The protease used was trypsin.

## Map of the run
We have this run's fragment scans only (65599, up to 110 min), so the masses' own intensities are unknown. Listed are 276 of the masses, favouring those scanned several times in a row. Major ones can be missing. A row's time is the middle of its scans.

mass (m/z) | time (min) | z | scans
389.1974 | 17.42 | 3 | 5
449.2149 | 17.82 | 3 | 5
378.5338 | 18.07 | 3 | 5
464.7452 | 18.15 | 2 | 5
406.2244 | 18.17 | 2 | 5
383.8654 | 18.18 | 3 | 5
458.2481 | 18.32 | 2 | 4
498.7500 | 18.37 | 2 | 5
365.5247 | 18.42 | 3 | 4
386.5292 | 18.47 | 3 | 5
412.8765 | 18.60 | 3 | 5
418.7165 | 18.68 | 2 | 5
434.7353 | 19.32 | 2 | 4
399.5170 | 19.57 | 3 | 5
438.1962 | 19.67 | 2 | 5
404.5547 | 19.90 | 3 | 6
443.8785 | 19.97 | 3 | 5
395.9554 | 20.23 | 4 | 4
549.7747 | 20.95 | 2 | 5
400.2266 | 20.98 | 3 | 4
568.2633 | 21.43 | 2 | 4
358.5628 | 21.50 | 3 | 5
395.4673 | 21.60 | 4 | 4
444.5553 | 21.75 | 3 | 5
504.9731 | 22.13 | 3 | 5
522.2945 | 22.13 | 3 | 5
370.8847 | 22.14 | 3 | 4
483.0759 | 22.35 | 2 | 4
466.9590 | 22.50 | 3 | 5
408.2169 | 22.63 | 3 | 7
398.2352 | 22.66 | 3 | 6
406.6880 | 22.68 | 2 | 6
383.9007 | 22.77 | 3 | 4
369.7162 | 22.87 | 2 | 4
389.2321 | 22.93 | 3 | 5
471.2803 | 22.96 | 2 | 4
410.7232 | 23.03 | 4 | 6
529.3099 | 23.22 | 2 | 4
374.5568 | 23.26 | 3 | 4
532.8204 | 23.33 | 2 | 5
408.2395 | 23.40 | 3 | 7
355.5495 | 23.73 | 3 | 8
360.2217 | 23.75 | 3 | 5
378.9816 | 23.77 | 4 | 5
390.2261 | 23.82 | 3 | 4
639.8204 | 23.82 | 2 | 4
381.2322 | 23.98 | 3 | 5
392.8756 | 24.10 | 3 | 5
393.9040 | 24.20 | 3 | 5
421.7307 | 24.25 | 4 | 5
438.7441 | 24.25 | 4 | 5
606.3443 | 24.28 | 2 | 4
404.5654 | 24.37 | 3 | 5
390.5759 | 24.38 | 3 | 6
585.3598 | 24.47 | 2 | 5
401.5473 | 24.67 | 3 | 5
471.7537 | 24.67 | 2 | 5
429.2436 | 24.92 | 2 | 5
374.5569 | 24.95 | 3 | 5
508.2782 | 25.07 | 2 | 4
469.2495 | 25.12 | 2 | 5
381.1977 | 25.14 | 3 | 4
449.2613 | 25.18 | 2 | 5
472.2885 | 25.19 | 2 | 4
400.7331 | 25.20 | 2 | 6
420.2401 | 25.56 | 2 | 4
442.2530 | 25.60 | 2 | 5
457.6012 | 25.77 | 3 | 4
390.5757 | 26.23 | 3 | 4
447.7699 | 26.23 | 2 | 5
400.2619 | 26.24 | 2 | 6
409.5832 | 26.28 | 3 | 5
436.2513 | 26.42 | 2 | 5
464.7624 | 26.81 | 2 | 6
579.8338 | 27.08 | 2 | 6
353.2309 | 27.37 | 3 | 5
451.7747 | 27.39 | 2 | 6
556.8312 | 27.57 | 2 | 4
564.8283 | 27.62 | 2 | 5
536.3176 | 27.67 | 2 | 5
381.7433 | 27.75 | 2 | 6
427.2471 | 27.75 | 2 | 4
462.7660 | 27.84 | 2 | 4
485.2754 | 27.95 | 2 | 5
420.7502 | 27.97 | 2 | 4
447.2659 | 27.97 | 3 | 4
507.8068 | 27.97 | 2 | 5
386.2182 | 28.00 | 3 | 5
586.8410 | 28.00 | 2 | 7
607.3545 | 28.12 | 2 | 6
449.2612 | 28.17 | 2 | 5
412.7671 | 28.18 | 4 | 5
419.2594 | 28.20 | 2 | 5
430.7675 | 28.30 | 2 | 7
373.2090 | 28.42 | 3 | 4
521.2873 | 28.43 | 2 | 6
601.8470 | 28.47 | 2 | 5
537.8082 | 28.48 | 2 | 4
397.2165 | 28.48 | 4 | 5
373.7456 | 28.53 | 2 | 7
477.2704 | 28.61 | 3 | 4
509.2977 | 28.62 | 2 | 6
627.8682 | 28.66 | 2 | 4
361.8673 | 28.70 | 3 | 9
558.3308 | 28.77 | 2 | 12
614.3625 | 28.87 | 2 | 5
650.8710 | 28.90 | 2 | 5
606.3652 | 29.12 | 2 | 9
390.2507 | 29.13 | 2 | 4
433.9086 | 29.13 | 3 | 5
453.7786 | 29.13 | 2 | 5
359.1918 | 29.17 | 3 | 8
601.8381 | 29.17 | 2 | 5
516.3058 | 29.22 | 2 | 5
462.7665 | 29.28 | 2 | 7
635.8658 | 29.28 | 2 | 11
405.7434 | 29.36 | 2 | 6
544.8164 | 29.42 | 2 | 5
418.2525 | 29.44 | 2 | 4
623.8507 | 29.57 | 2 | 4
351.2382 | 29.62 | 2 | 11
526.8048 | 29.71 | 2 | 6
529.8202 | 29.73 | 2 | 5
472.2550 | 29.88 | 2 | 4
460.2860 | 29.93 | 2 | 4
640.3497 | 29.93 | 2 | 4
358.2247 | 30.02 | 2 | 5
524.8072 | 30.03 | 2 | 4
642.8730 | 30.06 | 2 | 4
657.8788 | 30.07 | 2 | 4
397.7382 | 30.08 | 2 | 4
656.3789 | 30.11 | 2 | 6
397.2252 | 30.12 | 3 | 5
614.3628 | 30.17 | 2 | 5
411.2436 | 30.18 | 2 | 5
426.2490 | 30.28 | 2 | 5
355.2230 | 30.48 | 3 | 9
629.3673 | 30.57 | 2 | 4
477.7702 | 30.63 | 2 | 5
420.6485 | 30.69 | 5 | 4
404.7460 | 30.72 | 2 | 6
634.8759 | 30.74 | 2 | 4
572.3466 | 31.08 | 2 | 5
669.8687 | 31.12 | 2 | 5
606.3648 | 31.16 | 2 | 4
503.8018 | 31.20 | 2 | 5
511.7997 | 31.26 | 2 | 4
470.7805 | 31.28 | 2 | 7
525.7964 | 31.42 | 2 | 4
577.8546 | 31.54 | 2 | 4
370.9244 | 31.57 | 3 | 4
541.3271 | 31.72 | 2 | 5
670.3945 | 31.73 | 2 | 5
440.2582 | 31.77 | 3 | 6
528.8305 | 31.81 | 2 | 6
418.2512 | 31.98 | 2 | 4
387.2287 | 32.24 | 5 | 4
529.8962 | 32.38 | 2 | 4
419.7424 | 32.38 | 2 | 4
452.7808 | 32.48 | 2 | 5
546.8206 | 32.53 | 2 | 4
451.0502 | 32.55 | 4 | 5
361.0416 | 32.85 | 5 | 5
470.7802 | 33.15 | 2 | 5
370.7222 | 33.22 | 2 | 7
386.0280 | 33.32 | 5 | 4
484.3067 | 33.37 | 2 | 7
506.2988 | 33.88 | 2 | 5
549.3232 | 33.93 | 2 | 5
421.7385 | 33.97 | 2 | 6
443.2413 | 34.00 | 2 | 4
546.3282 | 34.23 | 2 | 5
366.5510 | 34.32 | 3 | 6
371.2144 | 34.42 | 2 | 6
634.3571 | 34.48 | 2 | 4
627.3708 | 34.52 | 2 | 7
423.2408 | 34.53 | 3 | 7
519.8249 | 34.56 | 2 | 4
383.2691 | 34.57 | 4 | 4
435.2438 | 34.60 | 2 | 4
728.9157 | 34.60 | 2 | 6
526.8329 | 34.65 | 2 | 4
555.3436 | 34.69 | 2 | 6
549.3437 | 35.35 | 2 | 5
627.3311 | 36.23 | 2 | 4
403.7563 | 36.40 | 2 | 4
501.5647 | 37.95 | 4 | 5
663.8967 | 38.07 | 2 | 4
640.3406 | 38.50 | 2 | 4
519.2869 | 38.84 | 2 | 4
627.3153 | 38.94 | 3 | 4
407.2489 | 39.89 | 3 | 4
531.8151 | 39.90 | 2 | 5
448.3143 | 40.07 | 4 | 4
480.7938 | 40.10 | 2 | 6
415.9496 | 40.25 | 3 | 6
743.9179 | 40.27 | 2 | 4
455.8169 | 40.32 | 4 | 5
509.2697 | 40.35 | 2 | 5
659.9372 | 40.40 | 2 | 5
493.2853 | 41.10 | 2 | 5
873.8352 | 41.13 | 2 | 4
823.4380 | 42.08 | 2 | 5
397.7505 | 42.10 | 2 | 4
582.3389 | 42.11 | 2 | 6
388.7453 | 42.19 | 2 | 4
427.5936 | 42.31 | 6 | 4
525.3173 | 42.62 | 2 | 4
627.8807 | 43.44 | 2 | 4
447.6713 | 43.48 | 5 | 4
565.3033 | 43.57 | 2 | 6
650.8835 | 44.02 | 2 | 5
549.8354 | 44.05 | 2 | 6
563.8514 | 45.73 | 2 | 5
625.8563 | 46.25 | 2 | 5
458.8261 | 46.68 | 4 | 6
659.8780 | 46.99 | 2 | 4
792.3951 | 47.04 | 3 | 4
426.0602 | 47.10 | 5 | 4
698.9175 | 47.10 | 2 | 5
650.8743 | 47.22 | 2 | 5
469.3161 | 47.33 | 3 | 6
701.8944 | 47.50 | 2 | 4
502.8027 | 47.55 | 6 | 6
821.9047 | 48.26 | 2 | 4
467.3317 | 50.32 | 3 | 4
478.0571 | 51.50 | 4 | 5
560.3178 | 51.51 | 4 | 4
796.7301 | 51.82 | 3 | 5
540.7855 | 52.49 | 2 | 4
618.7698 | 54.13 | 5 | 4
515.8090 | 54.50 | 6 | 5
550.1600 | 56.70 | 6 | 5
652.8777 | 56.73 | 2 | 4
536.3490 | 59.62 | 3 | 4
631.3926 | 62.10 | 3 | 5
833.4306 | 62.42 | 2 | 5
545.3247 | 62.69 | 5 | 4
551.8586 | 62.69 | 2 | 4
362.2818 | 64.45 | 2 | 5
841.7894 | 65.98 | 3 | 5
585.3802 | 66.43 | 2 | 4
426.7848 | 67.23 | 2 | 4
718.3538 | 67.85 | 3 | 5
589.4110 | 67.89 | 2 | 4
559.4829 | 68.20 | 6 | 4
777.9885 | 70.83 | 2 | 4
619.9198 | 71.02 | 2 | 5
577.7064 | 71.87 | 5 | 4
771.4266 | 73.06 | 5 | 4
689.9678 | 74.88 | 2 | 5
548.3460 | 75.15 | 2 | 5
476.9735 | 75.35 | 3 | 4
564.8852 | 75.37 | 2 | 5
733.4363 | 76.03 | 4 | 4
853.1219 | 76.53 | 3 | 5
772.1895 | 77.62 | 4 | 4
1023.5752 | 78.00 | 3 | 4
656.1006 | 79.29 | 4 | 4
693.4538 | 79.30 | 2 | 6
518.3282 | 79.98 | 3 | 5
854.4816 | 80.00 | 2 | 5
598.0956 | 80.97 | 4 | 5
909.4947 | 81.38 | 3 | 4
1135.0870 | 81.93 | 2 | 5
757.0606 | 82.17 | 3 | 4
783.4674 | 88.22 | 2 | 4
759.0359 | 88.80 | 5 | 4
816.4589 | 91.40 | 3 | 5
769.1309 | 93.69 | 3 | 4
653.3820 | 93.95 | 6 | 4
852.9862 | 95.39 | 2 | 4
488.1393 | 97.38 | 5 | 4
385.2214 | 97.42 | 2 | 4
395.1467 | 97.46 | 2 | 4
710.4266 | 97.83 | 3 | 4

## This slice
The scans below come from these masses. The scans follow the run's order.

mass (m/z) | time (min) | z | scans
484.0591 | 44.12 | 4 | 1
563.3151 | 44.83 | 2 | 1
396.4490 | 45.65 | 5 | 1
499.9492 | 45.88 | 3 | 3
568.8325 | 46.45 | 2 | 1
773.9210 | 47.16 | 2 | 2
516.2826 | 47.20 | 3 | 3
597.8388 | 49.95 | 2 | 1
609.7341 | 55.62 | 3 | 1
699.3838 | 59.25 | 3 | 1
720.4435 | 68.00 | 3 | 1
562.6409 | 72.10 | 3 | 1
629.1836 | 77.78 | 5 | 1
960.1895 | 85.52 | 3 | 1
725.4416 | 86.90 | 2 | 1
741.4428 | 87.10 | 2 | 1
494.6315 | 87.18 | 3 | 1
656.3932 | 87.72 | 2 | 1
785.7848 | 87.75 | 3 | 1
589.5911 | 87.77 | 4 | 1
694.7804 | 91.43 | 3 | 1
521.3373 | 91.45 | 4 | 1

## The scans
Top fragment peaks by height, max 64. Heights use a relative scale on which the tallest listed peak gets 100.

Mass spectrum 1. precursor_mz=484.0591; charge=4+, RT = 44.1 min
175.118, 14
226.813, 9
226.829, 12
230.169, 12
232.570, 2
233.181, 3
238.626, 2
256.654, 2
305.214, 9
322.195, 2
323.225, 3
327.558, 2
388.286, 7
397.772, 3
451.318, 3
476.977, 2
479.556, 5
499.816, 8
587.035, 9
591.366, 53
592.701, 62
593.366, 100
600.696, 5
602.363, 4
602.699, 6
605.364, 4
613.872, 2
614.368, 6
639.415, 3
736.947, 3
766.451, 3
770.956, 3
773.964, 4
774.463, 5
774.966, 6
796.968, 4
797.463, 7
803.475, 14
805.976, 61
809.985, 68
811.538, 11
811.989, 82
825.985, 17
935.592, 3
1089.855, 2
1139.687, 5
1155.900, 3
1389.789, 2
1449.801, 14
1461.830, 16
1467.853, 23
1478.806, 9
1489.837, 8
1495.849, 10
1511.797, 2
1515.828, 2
Proposed peptides:
1. [+304.2071]-GK[+304.2071]GFAGTVK[+304.2071]R (good)
Ion assignments: 175.118: y1, 305.214: cleaved tag, 397.772: b2^2+, 479.556: precursor-H2O^4+, 499.816: b4^2+, 587.035: b9^3+, 605.364: b7-H2O^2+, 614.368: b7^2+, 935.592: y6, 1139.687: y8

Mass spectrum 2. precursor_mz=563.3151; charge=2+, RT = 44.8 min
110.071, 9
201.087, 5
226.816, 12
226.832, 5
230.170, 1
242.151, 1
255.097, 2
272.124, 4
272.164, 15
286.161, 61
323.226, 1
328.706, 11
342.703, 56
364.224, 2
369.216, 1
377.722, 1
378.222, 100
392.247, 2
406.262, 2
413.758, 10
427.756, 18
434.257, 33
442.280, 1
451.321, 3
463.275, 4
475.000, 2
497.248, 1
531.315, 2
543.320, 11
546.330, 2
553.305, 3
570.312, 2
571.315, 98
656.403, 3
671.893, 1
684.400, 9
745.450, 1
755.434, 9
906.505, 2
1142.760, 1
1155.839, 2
Proposed peptides: no confident match

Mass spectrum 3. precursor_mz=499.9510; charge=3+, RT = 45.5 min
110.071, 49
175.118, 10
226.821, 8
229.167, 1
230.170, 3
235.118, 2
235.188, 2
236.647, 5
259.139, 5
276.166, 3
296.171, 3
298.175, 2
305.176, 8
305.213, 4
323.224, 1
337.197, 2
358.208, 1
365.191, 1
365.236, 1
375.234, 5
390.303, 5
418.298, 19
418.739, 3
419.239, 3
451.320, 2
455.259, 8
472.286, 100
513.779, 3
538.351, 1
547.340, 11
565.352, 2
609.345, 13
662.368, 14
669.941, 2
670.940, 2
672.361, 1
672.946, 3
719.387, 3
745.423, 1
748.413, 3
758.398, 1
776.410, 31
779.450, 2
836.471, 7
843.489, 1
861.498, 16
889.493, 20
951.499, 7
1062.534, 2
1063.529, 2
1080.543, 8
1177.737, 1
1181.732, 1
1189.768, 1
Proposed peptides:
1. [+304.2071]-IEN[+0.9840]GGLHPVTR (firm)
Ion assignments: 110.071: immonium H, 175.118: y1, 235.118: HP internal, 236.647: y4^2+, 259.139: y2-NH3, 276.166: y2, 296.171: y5-H2O^2+, 298.175: PVT internal, 305.176: y5^2+, 305.213: cleaved tag, 358.208: y3-NH3, 365.191: GGLH internal, 375.234: y3, 390.303: a1, 418.298: b1, 418.739: y8^2+, 455.259: y4-NH3, 472.286: y4, 513.779: b7^2+, 547.340: b2, 609.345: y5, 662.368: b3, 719.387: b4, 748.413: a5, 758.398: b5-H2O, 776.410: b5, 779.450: y7, 836.471: y8, 861.498: a6, 889.493: b6, 951.499: y9, 1062.534: y10-H2O, 1063.529: y10-H2O isotope, 1080.543: y10

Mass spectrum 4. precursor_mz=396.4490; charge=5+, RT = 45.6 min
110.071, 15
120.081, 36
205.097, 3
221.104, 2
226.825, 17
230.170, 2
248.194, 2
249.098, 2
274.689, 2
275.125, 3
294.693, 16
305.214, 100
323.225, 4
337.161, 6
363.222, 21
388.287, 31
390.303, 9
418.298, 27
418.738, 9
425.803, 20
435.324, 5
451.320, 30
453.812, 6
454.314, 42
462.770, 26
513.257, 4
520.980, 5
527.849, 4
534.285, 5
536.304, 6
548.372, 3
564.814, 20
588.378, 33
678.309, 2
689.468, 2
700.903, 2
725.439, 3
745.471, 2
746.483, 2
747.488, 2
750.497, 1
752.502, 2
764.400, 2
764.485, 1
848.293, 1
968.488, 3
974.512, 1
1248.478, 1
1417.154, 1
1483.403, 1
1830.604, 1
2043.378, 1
Proposed peptides:
1. [+304.2071]-LK[+304.2071]GFAQHHK[+304.2071] (firm)
Ion assignments: 110.071: immonium H, 120.081: immonium F, 205.097: GF internal, 275.125: HH internal, 294.693: y2^2+, 305.214: cleaved tag, 337.161: AQH internal, 363.222: y3^2+, 390.303: a1, 418.298: b1, 418.738: y4-NH3^2+, 425.803: b2^2+, 451.320: y1, 454.314: b3^2+, 462.770: y5^2+, 520.980: y8^3+, 527.849: b4^2+, 536.304: y6^2+, 564.814: y7^2+, 588.378: y2, 725.439: y3

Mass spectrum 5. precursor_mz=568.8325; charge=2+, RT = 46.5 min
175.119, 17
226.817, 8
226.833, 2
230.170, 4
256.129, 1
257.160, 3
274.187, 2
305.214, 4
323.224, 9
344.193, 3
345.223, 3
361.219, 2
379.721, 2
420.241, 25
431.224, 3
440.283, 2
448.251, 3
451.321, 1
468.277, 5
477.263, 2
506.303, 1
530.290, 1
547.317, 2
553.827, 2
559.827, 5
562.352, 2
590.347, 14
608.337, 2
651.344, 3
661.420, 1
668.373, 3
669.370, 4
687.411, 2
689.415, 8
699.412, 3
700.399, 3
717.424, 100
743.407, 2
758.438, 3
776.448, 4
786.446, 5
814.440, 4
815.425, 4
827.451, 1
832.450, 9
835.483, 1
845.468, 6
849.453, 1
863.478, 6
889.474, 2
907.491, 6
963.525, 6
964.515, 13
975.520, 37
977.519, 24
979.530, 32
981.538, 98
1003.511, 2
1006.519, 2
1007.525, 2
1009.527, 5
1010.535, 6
Proposed peptides:
1. [+304.2071]-N[+0.9840]GLVSSVR (firm)
Ion assignments: 175.119: y1, 257.160: y2-NH3, 274.187: y2, 305.214: cleaved tag, 344.193: y3-NH3, 361.219: y3, 420.241: b1, 431.224: y4-NH3, 448.251: y4, 477.263: b2, 530.290: y5-NH3, 547.317: y5, 559.827: precursor-H2O^2+, 562.352: a3, 590.347: b3, 661.420: a4, 689.415: b4, 699.412: y7-H2O, 700.399: y7-NH3, 717.424: y7, 758.438: b5-H2O, 776.448: b5, 835.483: a6, 845.468: b6-H2O, 863.478: b6

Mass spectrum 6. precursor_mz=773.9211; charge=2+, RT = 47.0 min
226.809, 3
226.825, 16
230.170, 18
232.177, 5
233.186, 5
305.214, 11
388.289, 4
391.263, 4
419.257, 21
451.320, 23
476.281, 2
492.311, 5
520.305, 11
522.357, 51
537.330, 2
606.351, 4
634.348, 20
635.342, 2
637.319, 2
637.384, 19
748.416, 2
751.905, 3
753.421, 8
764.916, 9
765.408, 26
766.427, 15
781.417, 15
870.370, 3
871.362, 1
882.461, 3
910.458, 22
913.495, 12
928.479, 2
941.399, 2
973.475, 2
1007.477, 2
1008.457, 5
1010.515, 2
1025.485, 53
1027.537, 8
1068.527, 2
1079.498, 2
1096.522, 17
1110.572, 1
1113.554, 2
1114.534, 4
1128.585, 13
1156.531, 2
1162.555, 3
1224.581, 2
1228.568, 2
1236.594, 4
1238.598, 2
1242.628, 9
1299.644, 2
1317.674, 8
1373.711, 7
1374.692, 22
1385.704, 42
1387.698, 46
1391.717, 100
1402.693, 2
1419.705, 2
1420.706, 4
Proposed peptides:
1. [+304.2071]-NTNFEDAK[+304.2071] (firm)
Ion assignments: 305.214: cleaved tag, 391.263: a1, 419.257: b1, 451.320: y1, 492.311: a2, 520.305: b2, 522.357: y2, 606.351: a3, 634.348: b3, 637.384: y3, 748.416: y4-H2O, 753.421: a4, 764.916: precursor-H2O^2+, 765.408: precursor-NH3^2+, 766.427: y4, 781.417: b4, 882.461: a5, 910.458: b5, 913.495: y5, 1007.477: b6-H2O, 1008.457: b6-NH3, 1010.515: y6-NH3, 1025.485: b6, 1027.537: y6, 1068.527: a7, 1079.498: b7-NH3, 1096.522: b7, 1110.572: y7-H2O, 1128.585: y7

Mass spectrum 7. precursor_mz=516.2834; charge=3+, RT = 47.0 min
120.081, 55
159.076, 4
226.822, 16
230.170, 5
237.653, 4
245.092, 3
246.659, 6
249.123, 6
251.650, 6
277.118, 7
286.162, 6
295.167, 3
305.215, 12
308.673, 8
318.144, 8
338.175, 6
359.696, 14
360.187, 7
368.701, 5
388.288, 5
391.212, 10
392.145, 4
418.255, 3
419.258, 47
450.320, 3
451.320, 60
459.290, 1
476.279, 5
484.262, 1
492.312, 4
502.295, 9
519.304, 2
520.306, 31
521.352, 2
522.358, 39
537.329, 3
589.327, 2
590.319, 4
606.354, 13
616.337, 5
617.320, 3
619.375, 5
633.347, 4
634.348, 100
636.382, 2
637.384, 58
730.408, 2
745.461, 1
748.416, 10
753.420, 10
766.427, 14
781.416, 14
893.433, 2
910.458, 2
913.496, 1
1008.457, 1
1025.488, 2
The same neutral mass as scan 6, at another charge and at about the same time. The peaks in common include that scan's b4, b5, b6, y1, y2, y3, y4 and y5.
Proposed peptides:
1. [+304.2071]-NTNFEDAK[+304.2071] (firm)
Ion assignments: 120.081: immonium F, 249.123: FE-CO internal, 277.118: FE internal, 305.215: cleaved tag, 392.145: FED internal, 419.258: b1, 451.320: y1, 492.312: a2, 502.295: b2-H2O, 520.306: b2, 522.358: y2, 606.354: a3, 616.337: b3-H2O, 617.320: b3-NH3, 619.375: y3-H2O, 634.348: b3, 637.384: y3, 748.416: y4-H2O, 753.420: a4, 766.427: y4, 781.416: b4, 893.433: b5-NH3, 910.458: b5, 913.496: y5, 1008.457: b6-NH3, 1025.488: b6

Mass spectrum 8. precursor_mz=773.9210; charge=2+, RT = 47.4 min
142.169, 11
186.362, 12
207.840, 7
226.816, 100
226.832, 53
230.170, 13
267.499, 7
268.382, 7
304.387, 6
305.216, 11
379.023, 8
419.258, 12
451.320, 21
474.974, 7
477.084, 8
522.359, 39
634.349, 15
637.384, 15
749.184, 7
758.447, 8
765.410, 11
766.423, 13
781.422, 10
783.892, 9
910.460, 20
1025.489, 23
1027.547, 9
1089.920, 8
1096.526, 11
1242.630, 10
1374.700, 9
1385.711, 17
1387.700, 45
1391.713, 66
Same precursor as scan 6 and at about the same time. Recurring here: that scan's b5, b6, b7, y1, y2, y3, y4 and y6.
Proposed peptides:
1. [+304.2071]-NTNFEDAK[+304.2071] (firm)
Ion assignments: 305.216: cleaved tag, 419.258: b1, 451.320: y1, 522.359: y2, 634.349: b3, 637.384: y3, 765.410: precursor-NH3^2+, 766.423: y4, 781.422: b4, 910.460: b5, 1025.489: b6, 1027.547: y6, 1096.526: b7

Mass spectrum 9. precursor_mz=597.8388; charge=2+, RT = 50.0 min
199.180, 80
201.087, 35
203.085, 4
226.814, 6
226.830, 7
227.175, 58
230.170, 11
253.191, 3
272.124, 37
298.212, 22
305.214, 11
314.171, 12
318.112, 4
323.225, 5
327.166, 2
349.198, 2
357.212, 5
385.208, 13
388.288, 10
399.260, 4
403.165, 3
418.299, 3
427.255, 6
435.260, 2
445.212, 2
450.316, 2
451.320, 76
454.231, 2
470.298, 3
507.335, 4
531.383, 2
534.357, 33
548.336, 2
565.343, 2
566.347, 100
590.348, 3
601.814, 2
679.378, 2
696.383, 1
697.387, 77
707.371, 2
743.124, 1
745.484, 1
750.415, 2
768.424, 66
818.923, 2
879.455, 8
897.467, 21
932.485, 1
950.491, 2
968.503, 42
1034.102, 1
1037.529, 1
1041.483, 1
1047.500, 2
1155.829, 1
Proposed peptides:
1. LIAEAMDK[+304.2071] (firm)
Ion assignments: 199.180: a2, 201.087: AE internal, 203.085: AM internal, 227.175: b2, 272.124: AEA internal, 298.212: b3, 305.214: cleaved tag, 314.171: IAE internal, 318.112: AMD internal, 385.208: IAEA internal, 399.260: a4, 403.165: AEAM internal, 427.255: b4, 451.320: y1, 548.336: y2-H2O, 566.347: y2, 679.378: y3-H2O, 697.387: y3, 750.415: y4-H2O, 768.424: y4, 879.455: y5-H2O, 897.467: y5, 950.491: y6-H2O, 968.503: y6

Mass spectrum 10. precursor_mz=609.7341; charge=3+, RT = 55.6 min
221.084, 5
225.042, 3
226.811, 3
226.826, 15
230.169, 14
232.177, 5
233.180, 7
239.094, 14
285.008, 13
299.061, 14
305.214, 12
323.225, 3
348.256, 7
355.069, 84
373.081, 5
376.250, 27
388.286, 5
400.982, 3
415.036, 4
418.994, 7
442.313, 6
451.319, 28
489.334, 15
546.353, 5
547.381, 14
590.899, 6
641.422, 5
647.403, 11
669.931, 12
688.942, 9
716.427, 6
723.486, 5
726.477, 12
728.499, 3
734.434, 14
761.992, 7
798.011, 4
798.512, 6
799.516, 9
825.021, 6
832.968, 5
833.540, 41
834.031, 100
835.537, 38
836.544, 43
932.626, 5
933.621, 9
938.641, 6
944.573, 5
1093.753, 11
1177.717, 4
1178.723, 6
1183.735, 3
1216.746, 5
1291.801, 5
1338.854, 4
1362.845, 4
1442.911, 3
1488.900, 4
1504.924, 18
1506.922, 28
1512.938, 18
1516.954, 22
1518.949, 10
Proposed peptides:
1. [+304.2071]-ALGTSPIK[+304.2071]K[+304.2071] (firm)
Ion assignments: 305.214: cleaved tag, 348.256: a1, 376.250: b1, 442.313: y2^2+, 451.319: y1, 489.334: b2, 546.353: b3, 547.381: y4^2+, 590.899: y5^2+, 641.422: y6^2+, 647.403: b4, 669.931: y7^2+, 688.942: b8^2+, 716.427: b5-H2O, 726.477: y8^2+, 734.434: b5, 944.573: b7, 1093.753: y4, 1338.854: y7

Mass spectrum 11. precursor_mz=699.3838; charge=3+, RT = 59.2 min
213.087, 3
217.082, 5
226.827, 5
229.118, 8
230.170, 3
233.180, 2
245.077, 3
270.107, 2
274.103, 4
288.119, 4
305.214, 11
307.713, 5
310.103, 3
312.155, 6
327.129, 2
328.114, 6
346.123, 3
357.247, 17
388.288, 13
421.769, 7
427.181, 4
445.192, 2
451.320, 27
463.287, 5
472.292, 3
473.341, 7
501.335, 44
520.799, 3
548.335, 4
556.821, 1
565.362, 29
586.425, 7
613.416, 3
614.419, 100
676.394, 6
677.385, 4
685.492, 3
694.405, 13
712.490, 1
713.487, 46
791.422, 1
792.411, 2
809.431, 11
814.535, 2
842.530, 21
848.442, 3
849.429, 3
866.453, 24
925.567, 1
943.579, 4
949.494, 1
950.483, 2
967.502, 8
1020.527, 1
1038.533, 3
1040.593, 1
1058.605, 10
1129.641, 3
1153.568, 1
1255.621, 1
Proposed peptides:
1. [+304.2071]-PVIVETDATGDENK[+304.2071] (firm)
Ion assignments: 217.082: TD internal, 229.118: VE internal, 245.077: DE internal, 270.107: TDA-H2O internal, 274.103: TGD internal, 288.119: TDA internal, 305.214: cleaved tag, 328.114: ETD-H2O internal, 346.123: ETD internal, 445.192: VETD internal, 451.320: y1, 473.341: a2, 501.335: b2, 548.335: y2-NH3, 565.362: y2, 586.425: a3, 614.419: b3, 676.394: y3-H2O, 677.385: y3-NH3, 685.492: a4, 694.405: y3, 713.487: b4, 791.422: y4-H2O, 792.411: y4-NH3, 809.431: y4, 814.535: a5, 842.530: b5, 848.442: y5-H2O, 849.429: y5-NH3, 866.453: y5, 925.567: b6-H2O, 943.579: b6, 949.494: y6-H2O, 950.483: y6-NH3, 967.502: y6, 1020.527: y7-H2O, 1038.533: y7, 1040.593: b7-H2O, 1058.605: b7, 1129.641: b8, 1153.568: y8

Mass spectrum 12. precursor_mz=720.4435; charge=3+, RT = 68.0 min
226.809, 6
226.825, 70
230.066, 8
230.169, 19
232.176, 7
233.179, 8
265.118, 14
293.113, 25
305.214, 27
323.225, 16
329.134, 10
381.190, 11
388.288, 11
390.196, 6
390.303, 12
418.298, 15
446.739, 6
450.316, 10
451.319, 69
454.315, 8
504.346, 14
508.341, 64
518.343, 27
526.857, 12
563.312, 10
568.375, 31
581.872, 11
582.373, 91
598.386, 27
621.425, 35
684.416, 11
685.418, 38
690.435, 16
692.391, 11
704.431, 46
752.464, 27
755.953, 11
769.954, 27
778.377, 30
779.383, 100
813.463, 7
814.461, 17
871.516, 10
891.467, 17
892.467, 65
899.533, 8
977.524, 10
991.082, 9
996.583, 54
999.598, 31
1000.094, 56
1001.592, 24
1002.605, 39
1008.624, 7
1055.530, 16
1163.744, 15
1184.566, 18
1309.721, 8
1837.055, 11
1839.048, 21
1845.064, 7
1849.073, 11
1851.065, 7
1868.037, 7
Proposed peptides:
1. [+304.2071]-IK[+304.2071]GQQPFMIGK[+304.2071] (firm)
Ion assignments: 305.214: cleaved tag, 390.303: a1, 418.298: b1, 451.319: y1, 454.315: b3^2+, 508.341: y2, 518.343: b4^2+, 582.373: b5^2+, 621.425: y3, 704.431: b7^2+, 752.464: y4, 769.954: b8^2+, 871.516: y10^2+, 899.533: y5, 996.583: y6, 1163.744: b5, 1309.721: y9
Probable co-eluting peptide: [+304.2071]-NGSTDIYEYESFK[+304.2071] (3+, m/z 721.04): 563.312: b3, 598.386: y2, 685.418: y3, 779.383: b5, 814.461: y4, 892.467: b6, 977.524: y5, 1055.530: b7, 1184.566: b8

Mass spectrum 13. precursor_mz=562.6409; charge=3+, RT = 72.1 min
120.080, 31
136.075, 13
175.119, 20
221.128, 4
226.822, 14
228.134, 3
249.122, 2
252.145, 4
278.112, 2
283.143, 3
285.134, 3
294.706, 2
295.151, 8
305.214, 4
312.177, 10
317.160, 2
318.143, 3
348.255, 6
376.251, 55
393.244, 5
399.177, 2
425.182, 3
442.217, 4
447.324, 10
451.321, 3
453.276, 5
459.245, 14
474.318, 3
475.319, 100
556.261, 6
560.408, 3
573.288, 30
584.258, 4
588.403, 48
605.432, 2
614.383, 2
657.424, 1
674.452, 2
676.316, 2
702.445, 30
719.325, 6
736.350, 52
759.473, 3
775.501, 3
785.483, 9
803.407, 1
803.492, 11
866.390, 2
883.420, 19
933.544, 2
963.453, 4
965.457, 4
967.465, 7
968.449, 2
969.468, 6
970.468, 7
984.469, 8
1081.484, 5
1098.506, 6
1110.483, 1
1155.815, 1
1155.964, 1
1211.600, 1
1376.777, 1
Proposed peptides:
1. [+304.2071]-AVLNTFYNFHR (firm)
Ion assignments: 120.080: immonium F, 136.075: immonium Y, 175.119: y1, 221.128: TF-CO internal, 228.134: LN internal, 249.122: TF internal, 278.112: YN internal, 285.134: FH internal, 295.151: y2-NH3, 305.214: cleaved tag, 312.177: y2, 348.255: a1, 376.251: b1, 399.177: NFH internal, 425.182: FYN internal, 442.217: y6^2+, 447.324: a2, 459.245: y3, 475.319: b2, 556.261: y4-NH3, 560.408: a3, 573.288: y4, 588.403: b3, 674.452: a4, 702.445: b4, 719.325: y5-NH3, 736.350: y5, 775.501: a5, 785.483: b5-H2O, 803.492: b5, 866.390: y6-NH3, 883.420: y6, 984.469: y7, 1081.484: y8-NH3, 1098.506: y8, 1211.600: y9

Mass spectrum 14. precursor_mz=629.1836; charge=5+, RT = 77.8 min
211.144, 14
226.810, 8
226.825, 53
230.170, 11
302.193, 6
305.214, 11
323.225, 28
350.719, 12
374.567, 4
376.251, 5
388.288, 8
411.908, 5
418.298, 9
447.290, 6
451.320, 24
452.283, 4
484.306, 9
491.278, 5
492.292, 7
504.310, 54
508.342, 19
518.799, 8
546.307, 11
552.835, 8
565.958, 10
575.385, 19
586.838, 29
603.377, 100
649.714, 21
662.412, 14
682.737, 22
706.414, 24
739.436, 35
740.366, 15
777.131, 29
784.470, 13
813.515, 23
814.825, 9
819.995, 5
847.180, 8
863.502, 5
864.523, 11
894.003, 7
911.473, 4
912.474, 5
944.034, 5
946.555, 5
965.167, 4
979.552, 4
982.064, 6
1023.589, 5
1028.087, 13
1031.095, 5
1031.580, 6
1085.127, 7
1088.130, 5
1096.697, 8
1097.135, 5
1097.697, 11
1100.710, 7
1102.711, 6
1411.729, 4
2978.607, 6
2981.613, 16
Proposed peptides:
1. [+304.2071]-AAGVPIIVAVNK[+304.2071]IDK[+304.2071]PGANPER (firm)
Ion assignments: 211.144: PI internal, 305.214: cleaved tag, 376.251: b1, 447.290: b2, 504.310: b3, 575.385: a4, 586.838: y8^2+, 603.377: b4, 649.714: y12^3+, 682.737: y13^3+, 706.414: y14^3+, 739.436: y15^3+, 740.366: y7, 777.131: y16^3+, 813.515: b6, 814.825: y17^3+, 847.180: y18^3+, 1096.697: b9, 1097.697: b9 isotope

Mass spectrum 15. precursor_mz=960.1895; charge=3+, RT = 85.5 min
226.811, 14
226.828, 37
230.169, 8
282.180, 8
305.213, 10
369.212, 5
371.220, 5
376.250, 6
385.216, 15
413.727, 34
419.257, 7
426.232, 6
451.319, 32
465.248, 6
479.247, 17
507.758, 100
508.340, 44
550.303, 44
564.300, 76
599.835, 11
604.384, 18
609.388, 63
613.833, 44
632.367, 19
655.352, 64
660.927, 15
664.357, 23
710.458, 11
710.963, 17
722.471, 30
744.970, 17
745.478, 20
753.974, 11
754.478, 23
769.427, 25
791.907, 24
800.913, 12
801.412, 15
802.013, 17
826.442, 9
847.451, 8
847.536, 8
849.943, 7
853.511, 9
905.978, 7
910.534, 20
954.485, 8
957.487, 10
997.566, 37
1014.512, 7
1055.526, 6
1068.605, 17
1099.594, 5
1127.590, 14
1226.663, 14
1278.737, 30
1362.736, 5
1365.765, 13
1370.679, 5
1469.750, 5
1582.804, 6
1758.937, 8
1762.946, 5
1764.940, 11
Proposed peptides:
1. [+304.2071]-AQQHGMGLVTWSPLASGMLTGK[+304.2071] (firm)
Ion assignments: 282.180: PLA internal, 305.213: cleaved tag, 369.212: SPLA internal, 376.250: b1, 385.216: b4^2+, 413.727: b5^2+, 426.232: PLASG internal, 451.319: y1, 479.247: b6^2+, 507.758: b7^2+, 508.340: y2, 564.300: b8^2+, 609.388: y3, 613.833: b9^2+, 632.367: b3, 655.352: b10-H2O^2+, 664.357: b10^2+, 722.471: y4, 769.427: b4, 791.907: b12-H2O^2+, 800.913: b12^2+, 801.412: b12^2+ isotope, 826.442: b5, 853.511: y5, 905.978: b14^2+, 910.534: y6, 957.487: b6, 997.566: y7, 1014.512: b7, 1068.605: y8, 1099.594: a8, 1127.590: b8, 1226.663: b9, 1278.737: y10, 1365.765: y11, 1582.804: b12-H2O

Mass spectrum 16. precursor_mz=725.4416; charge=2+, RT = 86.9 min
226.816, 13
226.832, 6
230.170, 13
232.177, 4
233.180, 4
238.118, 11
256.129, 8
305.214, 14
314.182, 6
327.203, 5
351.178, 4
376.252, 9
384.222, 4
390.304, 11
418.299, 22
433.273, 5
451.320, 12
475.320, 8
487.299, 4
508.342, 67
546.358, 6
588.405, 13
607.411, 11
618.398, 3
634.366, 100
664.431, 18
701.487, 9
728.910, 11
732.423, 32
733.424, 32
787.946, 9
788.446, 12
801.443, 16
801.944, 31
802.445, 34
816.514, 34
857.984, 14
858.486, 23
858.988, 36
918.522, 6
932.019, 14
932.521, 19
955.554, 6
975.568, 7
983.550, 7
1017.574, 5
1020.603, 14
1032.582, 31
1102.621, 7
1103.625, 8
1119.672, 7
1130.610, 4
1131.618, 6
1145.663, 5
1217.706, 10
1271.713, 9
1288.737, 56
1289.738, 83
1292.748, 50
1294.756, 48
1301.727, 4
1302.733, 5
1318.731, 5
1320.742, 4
Proposed peptides:
1. [+304.2071]-IGLIDFGVVGR (firm)
Ion assignments: 305.214: cleaved tag, 314.182: y3-NH3, 390.304: a1, 418.299: b1, 475.320: b2, 487.299: y5, 588.405: b3, 634.366: y6, 701.487: b4, 816.514: b5, 975.568: y9, 1020.603: b7, 1032.582: y10, 1119.672: b8
Probable co-eluting peptide: [+304.2071]-AGLADPNRPIGSFLFLGPTGVGK[+304.2071] (4+, m/z 723.92): 433.273: b2, 451.320: y1, 508.342: y2, 546.358: b3, 607.411: y3, 664.431: y4, 732.423: b5

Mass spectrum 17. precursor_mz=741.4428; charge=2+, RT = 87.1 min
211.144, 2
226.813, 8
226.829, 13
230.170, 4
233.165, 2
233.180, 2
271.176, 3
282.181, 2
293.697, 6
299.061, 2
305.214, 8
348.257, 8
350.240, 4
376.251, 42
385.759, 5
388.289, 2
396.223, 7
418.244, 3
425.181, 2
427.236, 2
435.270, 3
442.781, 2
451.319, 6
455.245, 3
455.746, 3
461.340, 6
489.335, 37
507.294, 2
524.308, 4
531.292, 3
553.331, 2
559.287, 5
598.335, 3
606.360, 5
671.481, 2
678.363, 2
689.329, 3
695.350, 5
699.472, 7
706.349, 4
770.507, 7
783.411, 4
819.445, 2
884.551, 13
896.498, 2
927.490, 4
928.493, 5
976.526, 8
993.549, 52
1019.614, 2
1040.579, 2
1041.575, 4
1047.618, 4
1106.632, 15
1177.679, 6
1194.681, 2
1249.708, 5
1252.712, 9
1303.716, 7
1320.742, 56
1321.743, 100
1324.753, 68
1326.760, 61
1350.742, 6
Proposed peptides:
1. [+304.2071]-AIPLANYFIR (firm)
Ion assignments: 271.176: y2-NH3, 282.181: PLA internal, 305.214: cleaved tag, 348.257: a1, 376.251: b1, 396.223: PLAN internal, 418.244: y3-NH3, 425.181: NYF internal, 435.270: y3, 461.340: a2, 489.335: b2, 559.287: PLANY internal, 598.335: y4, 671.481: a4, 695.350: y5-NH3, 699.472: b4, 770.507: b5, 783.411: y6, 884.551: b6, 896.498: y7, 976.526: y8-NH3, 993.549: y8, 1019.614: a7, 1047.618: b7, 1106.632: y9, 1194.681: b8

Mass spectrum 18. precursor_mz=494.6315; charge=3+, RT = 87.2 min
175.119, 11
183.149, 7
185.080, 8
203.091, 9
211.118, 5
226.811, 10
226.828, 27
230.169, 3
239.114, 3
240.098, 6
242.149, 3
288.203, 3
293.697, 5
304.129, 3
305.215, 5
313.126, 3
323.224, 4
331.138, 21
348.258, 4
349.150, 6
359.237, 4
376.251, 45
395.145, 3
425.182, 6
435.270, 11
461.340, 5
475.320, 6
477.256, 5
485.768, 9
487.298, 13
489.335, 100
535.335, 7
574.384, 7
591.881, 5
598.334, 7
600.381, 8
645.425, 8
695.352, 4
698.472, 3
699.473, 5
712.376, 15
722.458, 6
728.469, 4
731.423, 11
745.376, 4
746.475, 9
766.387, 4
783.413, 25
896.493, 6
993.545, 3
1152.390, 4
Same neutral mass as scan 17, in a different charge state and at about the same time. The peaks in common include scan 17's b1, b2, b4, y3, y4, y6, y7 and y8.
Proposed peptides:
1. [+304.2071]-AIPLANYFIR (firm)
Ion assignments: 175.119: y1, 288.203: y2, 305.215: cleaved tag, 348.258: a1, 349.150: ANY internal, 376.251: b1, 425.182: NYF internal, 435.270: y3, 461.340: a2, 489.335: b2, 598.334: y4, 695.352: y5-NH3, 699.473: b4, 712.376: y5, 766.387: y6-NH3, 783.413: y6, 896.493: y7, 993.545: y8

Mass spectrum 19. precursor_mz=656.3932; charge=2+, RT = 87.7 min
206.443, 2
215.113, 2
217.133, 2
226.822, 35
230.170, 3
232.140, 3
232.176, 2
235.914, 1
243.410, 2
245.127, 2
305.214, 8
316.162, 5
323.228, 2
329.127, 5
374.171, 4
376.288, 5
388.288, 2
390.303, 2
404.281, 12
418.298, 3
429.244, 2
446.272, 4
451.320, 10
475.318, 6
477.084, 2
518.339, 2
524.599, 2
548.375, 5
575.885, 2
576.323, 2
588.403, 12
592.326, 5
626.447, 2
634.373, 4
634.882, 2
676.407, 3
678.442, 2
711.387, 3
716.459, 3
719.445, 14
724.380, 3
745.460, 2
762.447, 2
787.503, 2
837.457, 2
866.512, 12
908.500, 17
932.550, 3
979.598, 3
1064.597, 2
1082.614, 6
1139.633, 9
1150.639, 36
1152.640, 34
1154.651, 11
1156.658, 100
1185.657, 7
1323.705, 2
Proposed peptides:
1. [+304.2071]-VALMFLTGR (firm)
Ion assignments: 215.113: y2-NH3, 232.140: y2, 305.214: cleaved tag, 316.162: y3-NH3, 376.288: a1, 404.281: b1, 429.244: y4-NH3, 446.272: y4, 475.318: b2, 588.403: b3, 719.445: b4, 724.380: y6, 837.457: y7, 866.512: b5, 908.500: y8, 979.598: b6

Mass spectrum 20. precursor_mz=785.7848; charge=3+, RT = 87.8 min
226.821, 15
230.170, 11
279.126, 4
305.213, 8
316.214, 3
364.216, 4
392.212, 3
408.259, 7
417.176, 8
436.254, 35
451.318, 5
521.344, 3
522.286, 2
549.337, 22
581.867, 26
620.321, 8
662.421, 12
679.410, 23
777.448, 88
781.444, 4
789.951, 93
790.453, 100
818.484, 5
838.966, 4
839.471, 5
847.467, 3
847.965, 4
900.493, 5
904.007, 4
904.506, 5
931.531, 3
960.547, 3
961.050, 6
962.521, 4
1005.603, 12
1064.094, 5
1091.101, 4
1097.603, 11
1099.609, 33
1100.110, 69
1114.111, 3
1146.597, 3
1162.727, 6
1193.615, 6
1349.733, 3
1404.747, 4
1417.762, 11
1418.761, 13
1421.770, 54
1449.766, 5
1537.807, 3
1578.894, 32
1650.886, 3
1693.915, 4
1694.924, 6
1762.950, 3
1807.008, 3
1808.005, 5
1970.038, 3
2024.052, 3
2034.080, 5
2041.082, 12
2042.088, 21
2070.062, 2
Proposed peptides:
1. [+304.2071]-MILDPGFDLTLRPMK[+304.2071] (firm)
Ion assignments: 305.213: cleaved tag, 408.259: a1, 417.176: DPGF internal, 436.254: b1, 451.318: y1, 521.344: a2, 549.337: b2, 581.867: y7^2+, 662.421: b3, 679.410: y3, 777.448: b4, 781.444: y11-NH3^2+, 789.951: y11^2+, 790.453: y11^2+ isotope, 818.484: y4-NH3, 838.966: b12^2+, 839.471: b12^2+ isotope, 847.467: y12^2+, 847.965: y12^2+ isotope, 904.007: y13^2+, 904.506: y13^2+ isotope, 960.547: y14^2+, 961.050: y14^2+ isotope, 1162.727: y7, 1193.615: b8, 1578.894: y11, 1693.915: y12, 1694.924: y12 isotope, 1807.008: y13, 1808.005: y13 isotope

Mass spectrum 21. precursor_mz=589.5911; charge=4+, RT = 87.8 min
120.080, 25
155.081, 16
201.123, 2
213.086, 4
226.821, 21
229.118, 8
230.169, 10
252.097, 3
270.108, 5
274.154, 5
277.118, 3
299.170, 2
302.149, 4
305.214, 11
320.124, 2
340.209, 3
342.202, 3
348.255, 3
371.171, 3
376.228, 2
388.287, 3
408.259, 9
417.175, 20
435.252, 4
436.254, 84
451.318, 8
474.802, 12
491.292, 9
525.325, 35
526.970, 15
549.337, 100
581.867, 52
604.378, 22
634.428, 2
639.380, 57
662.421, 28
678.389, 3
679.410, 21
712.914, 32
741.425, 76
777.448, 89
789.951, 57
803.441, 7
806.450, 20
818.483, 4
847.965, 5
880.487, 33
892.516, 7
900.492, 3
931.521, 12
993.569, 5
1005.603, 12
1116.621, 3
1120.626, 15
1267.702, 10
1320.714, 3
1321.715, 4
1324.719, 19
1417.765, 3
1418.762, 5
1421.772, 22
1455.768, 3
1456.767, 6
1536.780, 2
Same neutral mass as scan 20, at another charge and at about the same time. Shared peaks include that scan's b1, b2, b3, b4, y1, y3, y7^2+ and y11^2+.
Proposed peptides:
1. [+304.2071]-MILDPGFDLTLRPMK[+304.2071] (firm)
Ion assignments: 120.080: immonium F, 155.081: PG internal, 201.123: LD-CO internal, 213.086: DP internal, 229.118: LD internal, 270.108: DPG internal, 302.149: PGF internal, 305.214: cleaved tag, 320.124: GFD internal, 340.209: y3^2+, 342.202: ILD internal, 408.259: a1, 417.175: DPGF internal, 436.254: b1, 451.318: y1, 474.802: y5^2+, 525.325: y6^2+, 526.970: y11^3+, 549.337: b2, 581.867: y7^2+, 634.428: a3, 639.380: y8^2+, 662.421: b3, 679.410: y3, 712.914: y9^2+, 741.425: y10^2+, 777.448: b4, 789.951: y11^2+, 818.483: y4-NH3, 931.521: b6

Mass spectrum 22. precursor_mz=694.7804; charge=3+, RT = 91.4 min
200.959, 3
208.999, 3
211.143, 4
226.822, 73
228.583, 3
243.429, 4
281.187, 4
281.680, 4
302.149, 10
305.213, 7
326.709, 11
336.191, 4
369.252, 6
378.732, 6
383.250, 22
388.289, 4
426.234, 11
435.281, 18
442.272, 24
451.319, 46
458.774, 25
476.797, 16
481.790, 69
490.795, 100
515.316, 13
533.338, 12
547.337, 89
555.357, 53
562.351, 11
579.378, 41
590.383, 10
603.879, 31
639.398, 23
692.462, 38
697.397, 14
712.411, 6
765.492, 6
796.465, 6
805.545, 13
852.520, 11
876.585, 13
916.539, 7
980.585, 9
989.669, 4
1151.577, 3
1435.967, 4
Proposed peptides:
1. [+304.2071]-HIPLSQILAILQK[+304.2071] (firm)
Ion assignments: 211.143: IP internal, 281.680: y2-NH3^2+, 305.213: cleaved tag, 326.709: b3^2+, 383.250: b4^2+, 426.234: PLSQ internal, 442.272: b1, 451.319: y1, 481.790: b6-H2O^2+, 490.795: b6^2+, 547.337: b7^2+, 555.357: b2, 562.351: y2-NH3, 579.378: y2, 603.879: b8^2+, 639.398: b9^2+, 692.462: y3, 765.492: b4, 805.545: y4, 852.520: b5, 876.585: y5, 980.585: b6, 989.669: y6

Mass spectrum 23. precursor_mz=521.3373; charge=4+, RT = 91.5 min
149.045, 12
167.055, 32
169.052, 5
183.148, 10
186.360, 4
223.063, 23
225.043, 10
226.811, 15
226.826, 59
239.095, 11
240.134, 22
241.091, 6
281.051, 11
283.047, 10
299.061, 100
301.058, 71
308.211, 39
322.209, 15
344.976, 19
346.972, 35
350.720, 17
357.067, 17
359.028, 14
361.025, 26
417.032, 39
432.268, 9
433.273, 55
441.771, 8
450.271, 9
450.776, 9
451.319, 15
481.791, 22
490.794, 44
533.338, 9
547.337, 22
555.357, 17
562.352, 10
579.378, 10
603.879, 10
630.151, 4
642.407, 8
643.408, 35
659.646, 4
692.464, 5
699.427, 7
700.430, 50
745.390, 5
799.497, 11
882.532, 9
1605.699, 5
Same neutral mass as scan 22, at another charge and at about the same time. Shared peaks include that scan's b2, b6^2+, b7^2+, b8^2+, y1, y2 and y3.
Proposed peptides:
1. [+304.2071]-HIPLSQILAILQK[+304.2071] (firm)
Ion assignments: 451.319: y1, 481.791: b6-H2O^2+, 490.794: b6^2+, 547.337: b7^2+, 555.357: b2, 562.352: y2-NH3, 579.378: y2, 603.879: b8^2+, 692.464: y3

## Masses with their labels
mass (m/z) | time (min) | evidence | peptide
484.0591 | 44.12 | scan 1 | [+304.2071]-GK[+304.2071]GFAGTVK[+304.2071]R
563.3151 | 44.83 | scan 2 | unknown
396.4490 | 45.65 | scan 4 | [+304.2071]-LK[+304.2071]GFAQHHK[+304.2071]
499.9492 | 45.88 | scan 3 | [+304.2071]-IEN[+0.9840]GGLHPVTR
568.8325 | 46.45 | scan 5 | [+304.2071]-N[+0.9840]GLVSSVR
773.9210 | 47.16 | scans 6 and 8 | [+304.2071]-NTNFEDAK[+304.2071]
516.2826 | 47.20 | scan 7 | [+304.2071]-NTNFEDAK[+304.2071]
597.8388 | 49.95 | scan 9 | LIAEAMDK[+304.2071]
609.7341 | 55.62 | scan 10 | [+304.2071]-ALGTSPIK[+304.2071]K[+304.2071]
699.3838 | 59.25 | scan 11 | [+304.2071]-PVIVETDATGDENK[+304.2071]
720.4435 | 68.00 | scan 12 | [+304.2071]-IK[+304.2071]GQQPFMIGK[+304.2071]
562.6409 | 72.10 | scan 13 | [+304.2071]-AVLNTFYNFHR
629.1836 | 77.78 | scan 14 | [+304.2071]-AAGVPIIVAVNK[+304.2071]IDK[+304.2071]PGANPER
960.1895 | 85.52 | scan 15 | [+304.2071]-AQQHGMGLVTWSPLASGMLTGK[+304.2071]
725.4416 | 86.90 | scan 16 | [+304.2071]-IGLIDFGVVGR
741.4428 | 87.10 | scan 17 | [+304.2071]-AIPLANYFIR
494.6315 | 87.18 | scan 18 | [+304.2071]-AIPLANYFIR
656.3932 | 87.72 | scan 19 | [+304.2071]-VALMFLTGR
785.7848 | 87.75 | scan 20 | [+304.2071]-MILDPGFDLTLRPMK[+304.2071]
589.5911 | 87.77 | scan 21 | [+304.2071]-MILDPGFDLTLRPMK[+304.2071]
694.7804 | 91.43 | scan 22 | [+304.2071]-HIPLSQILAILQK[+304.2071]
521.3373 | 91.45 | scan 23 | [+304.2071]-HIPLSQILAILQK[+304.2071]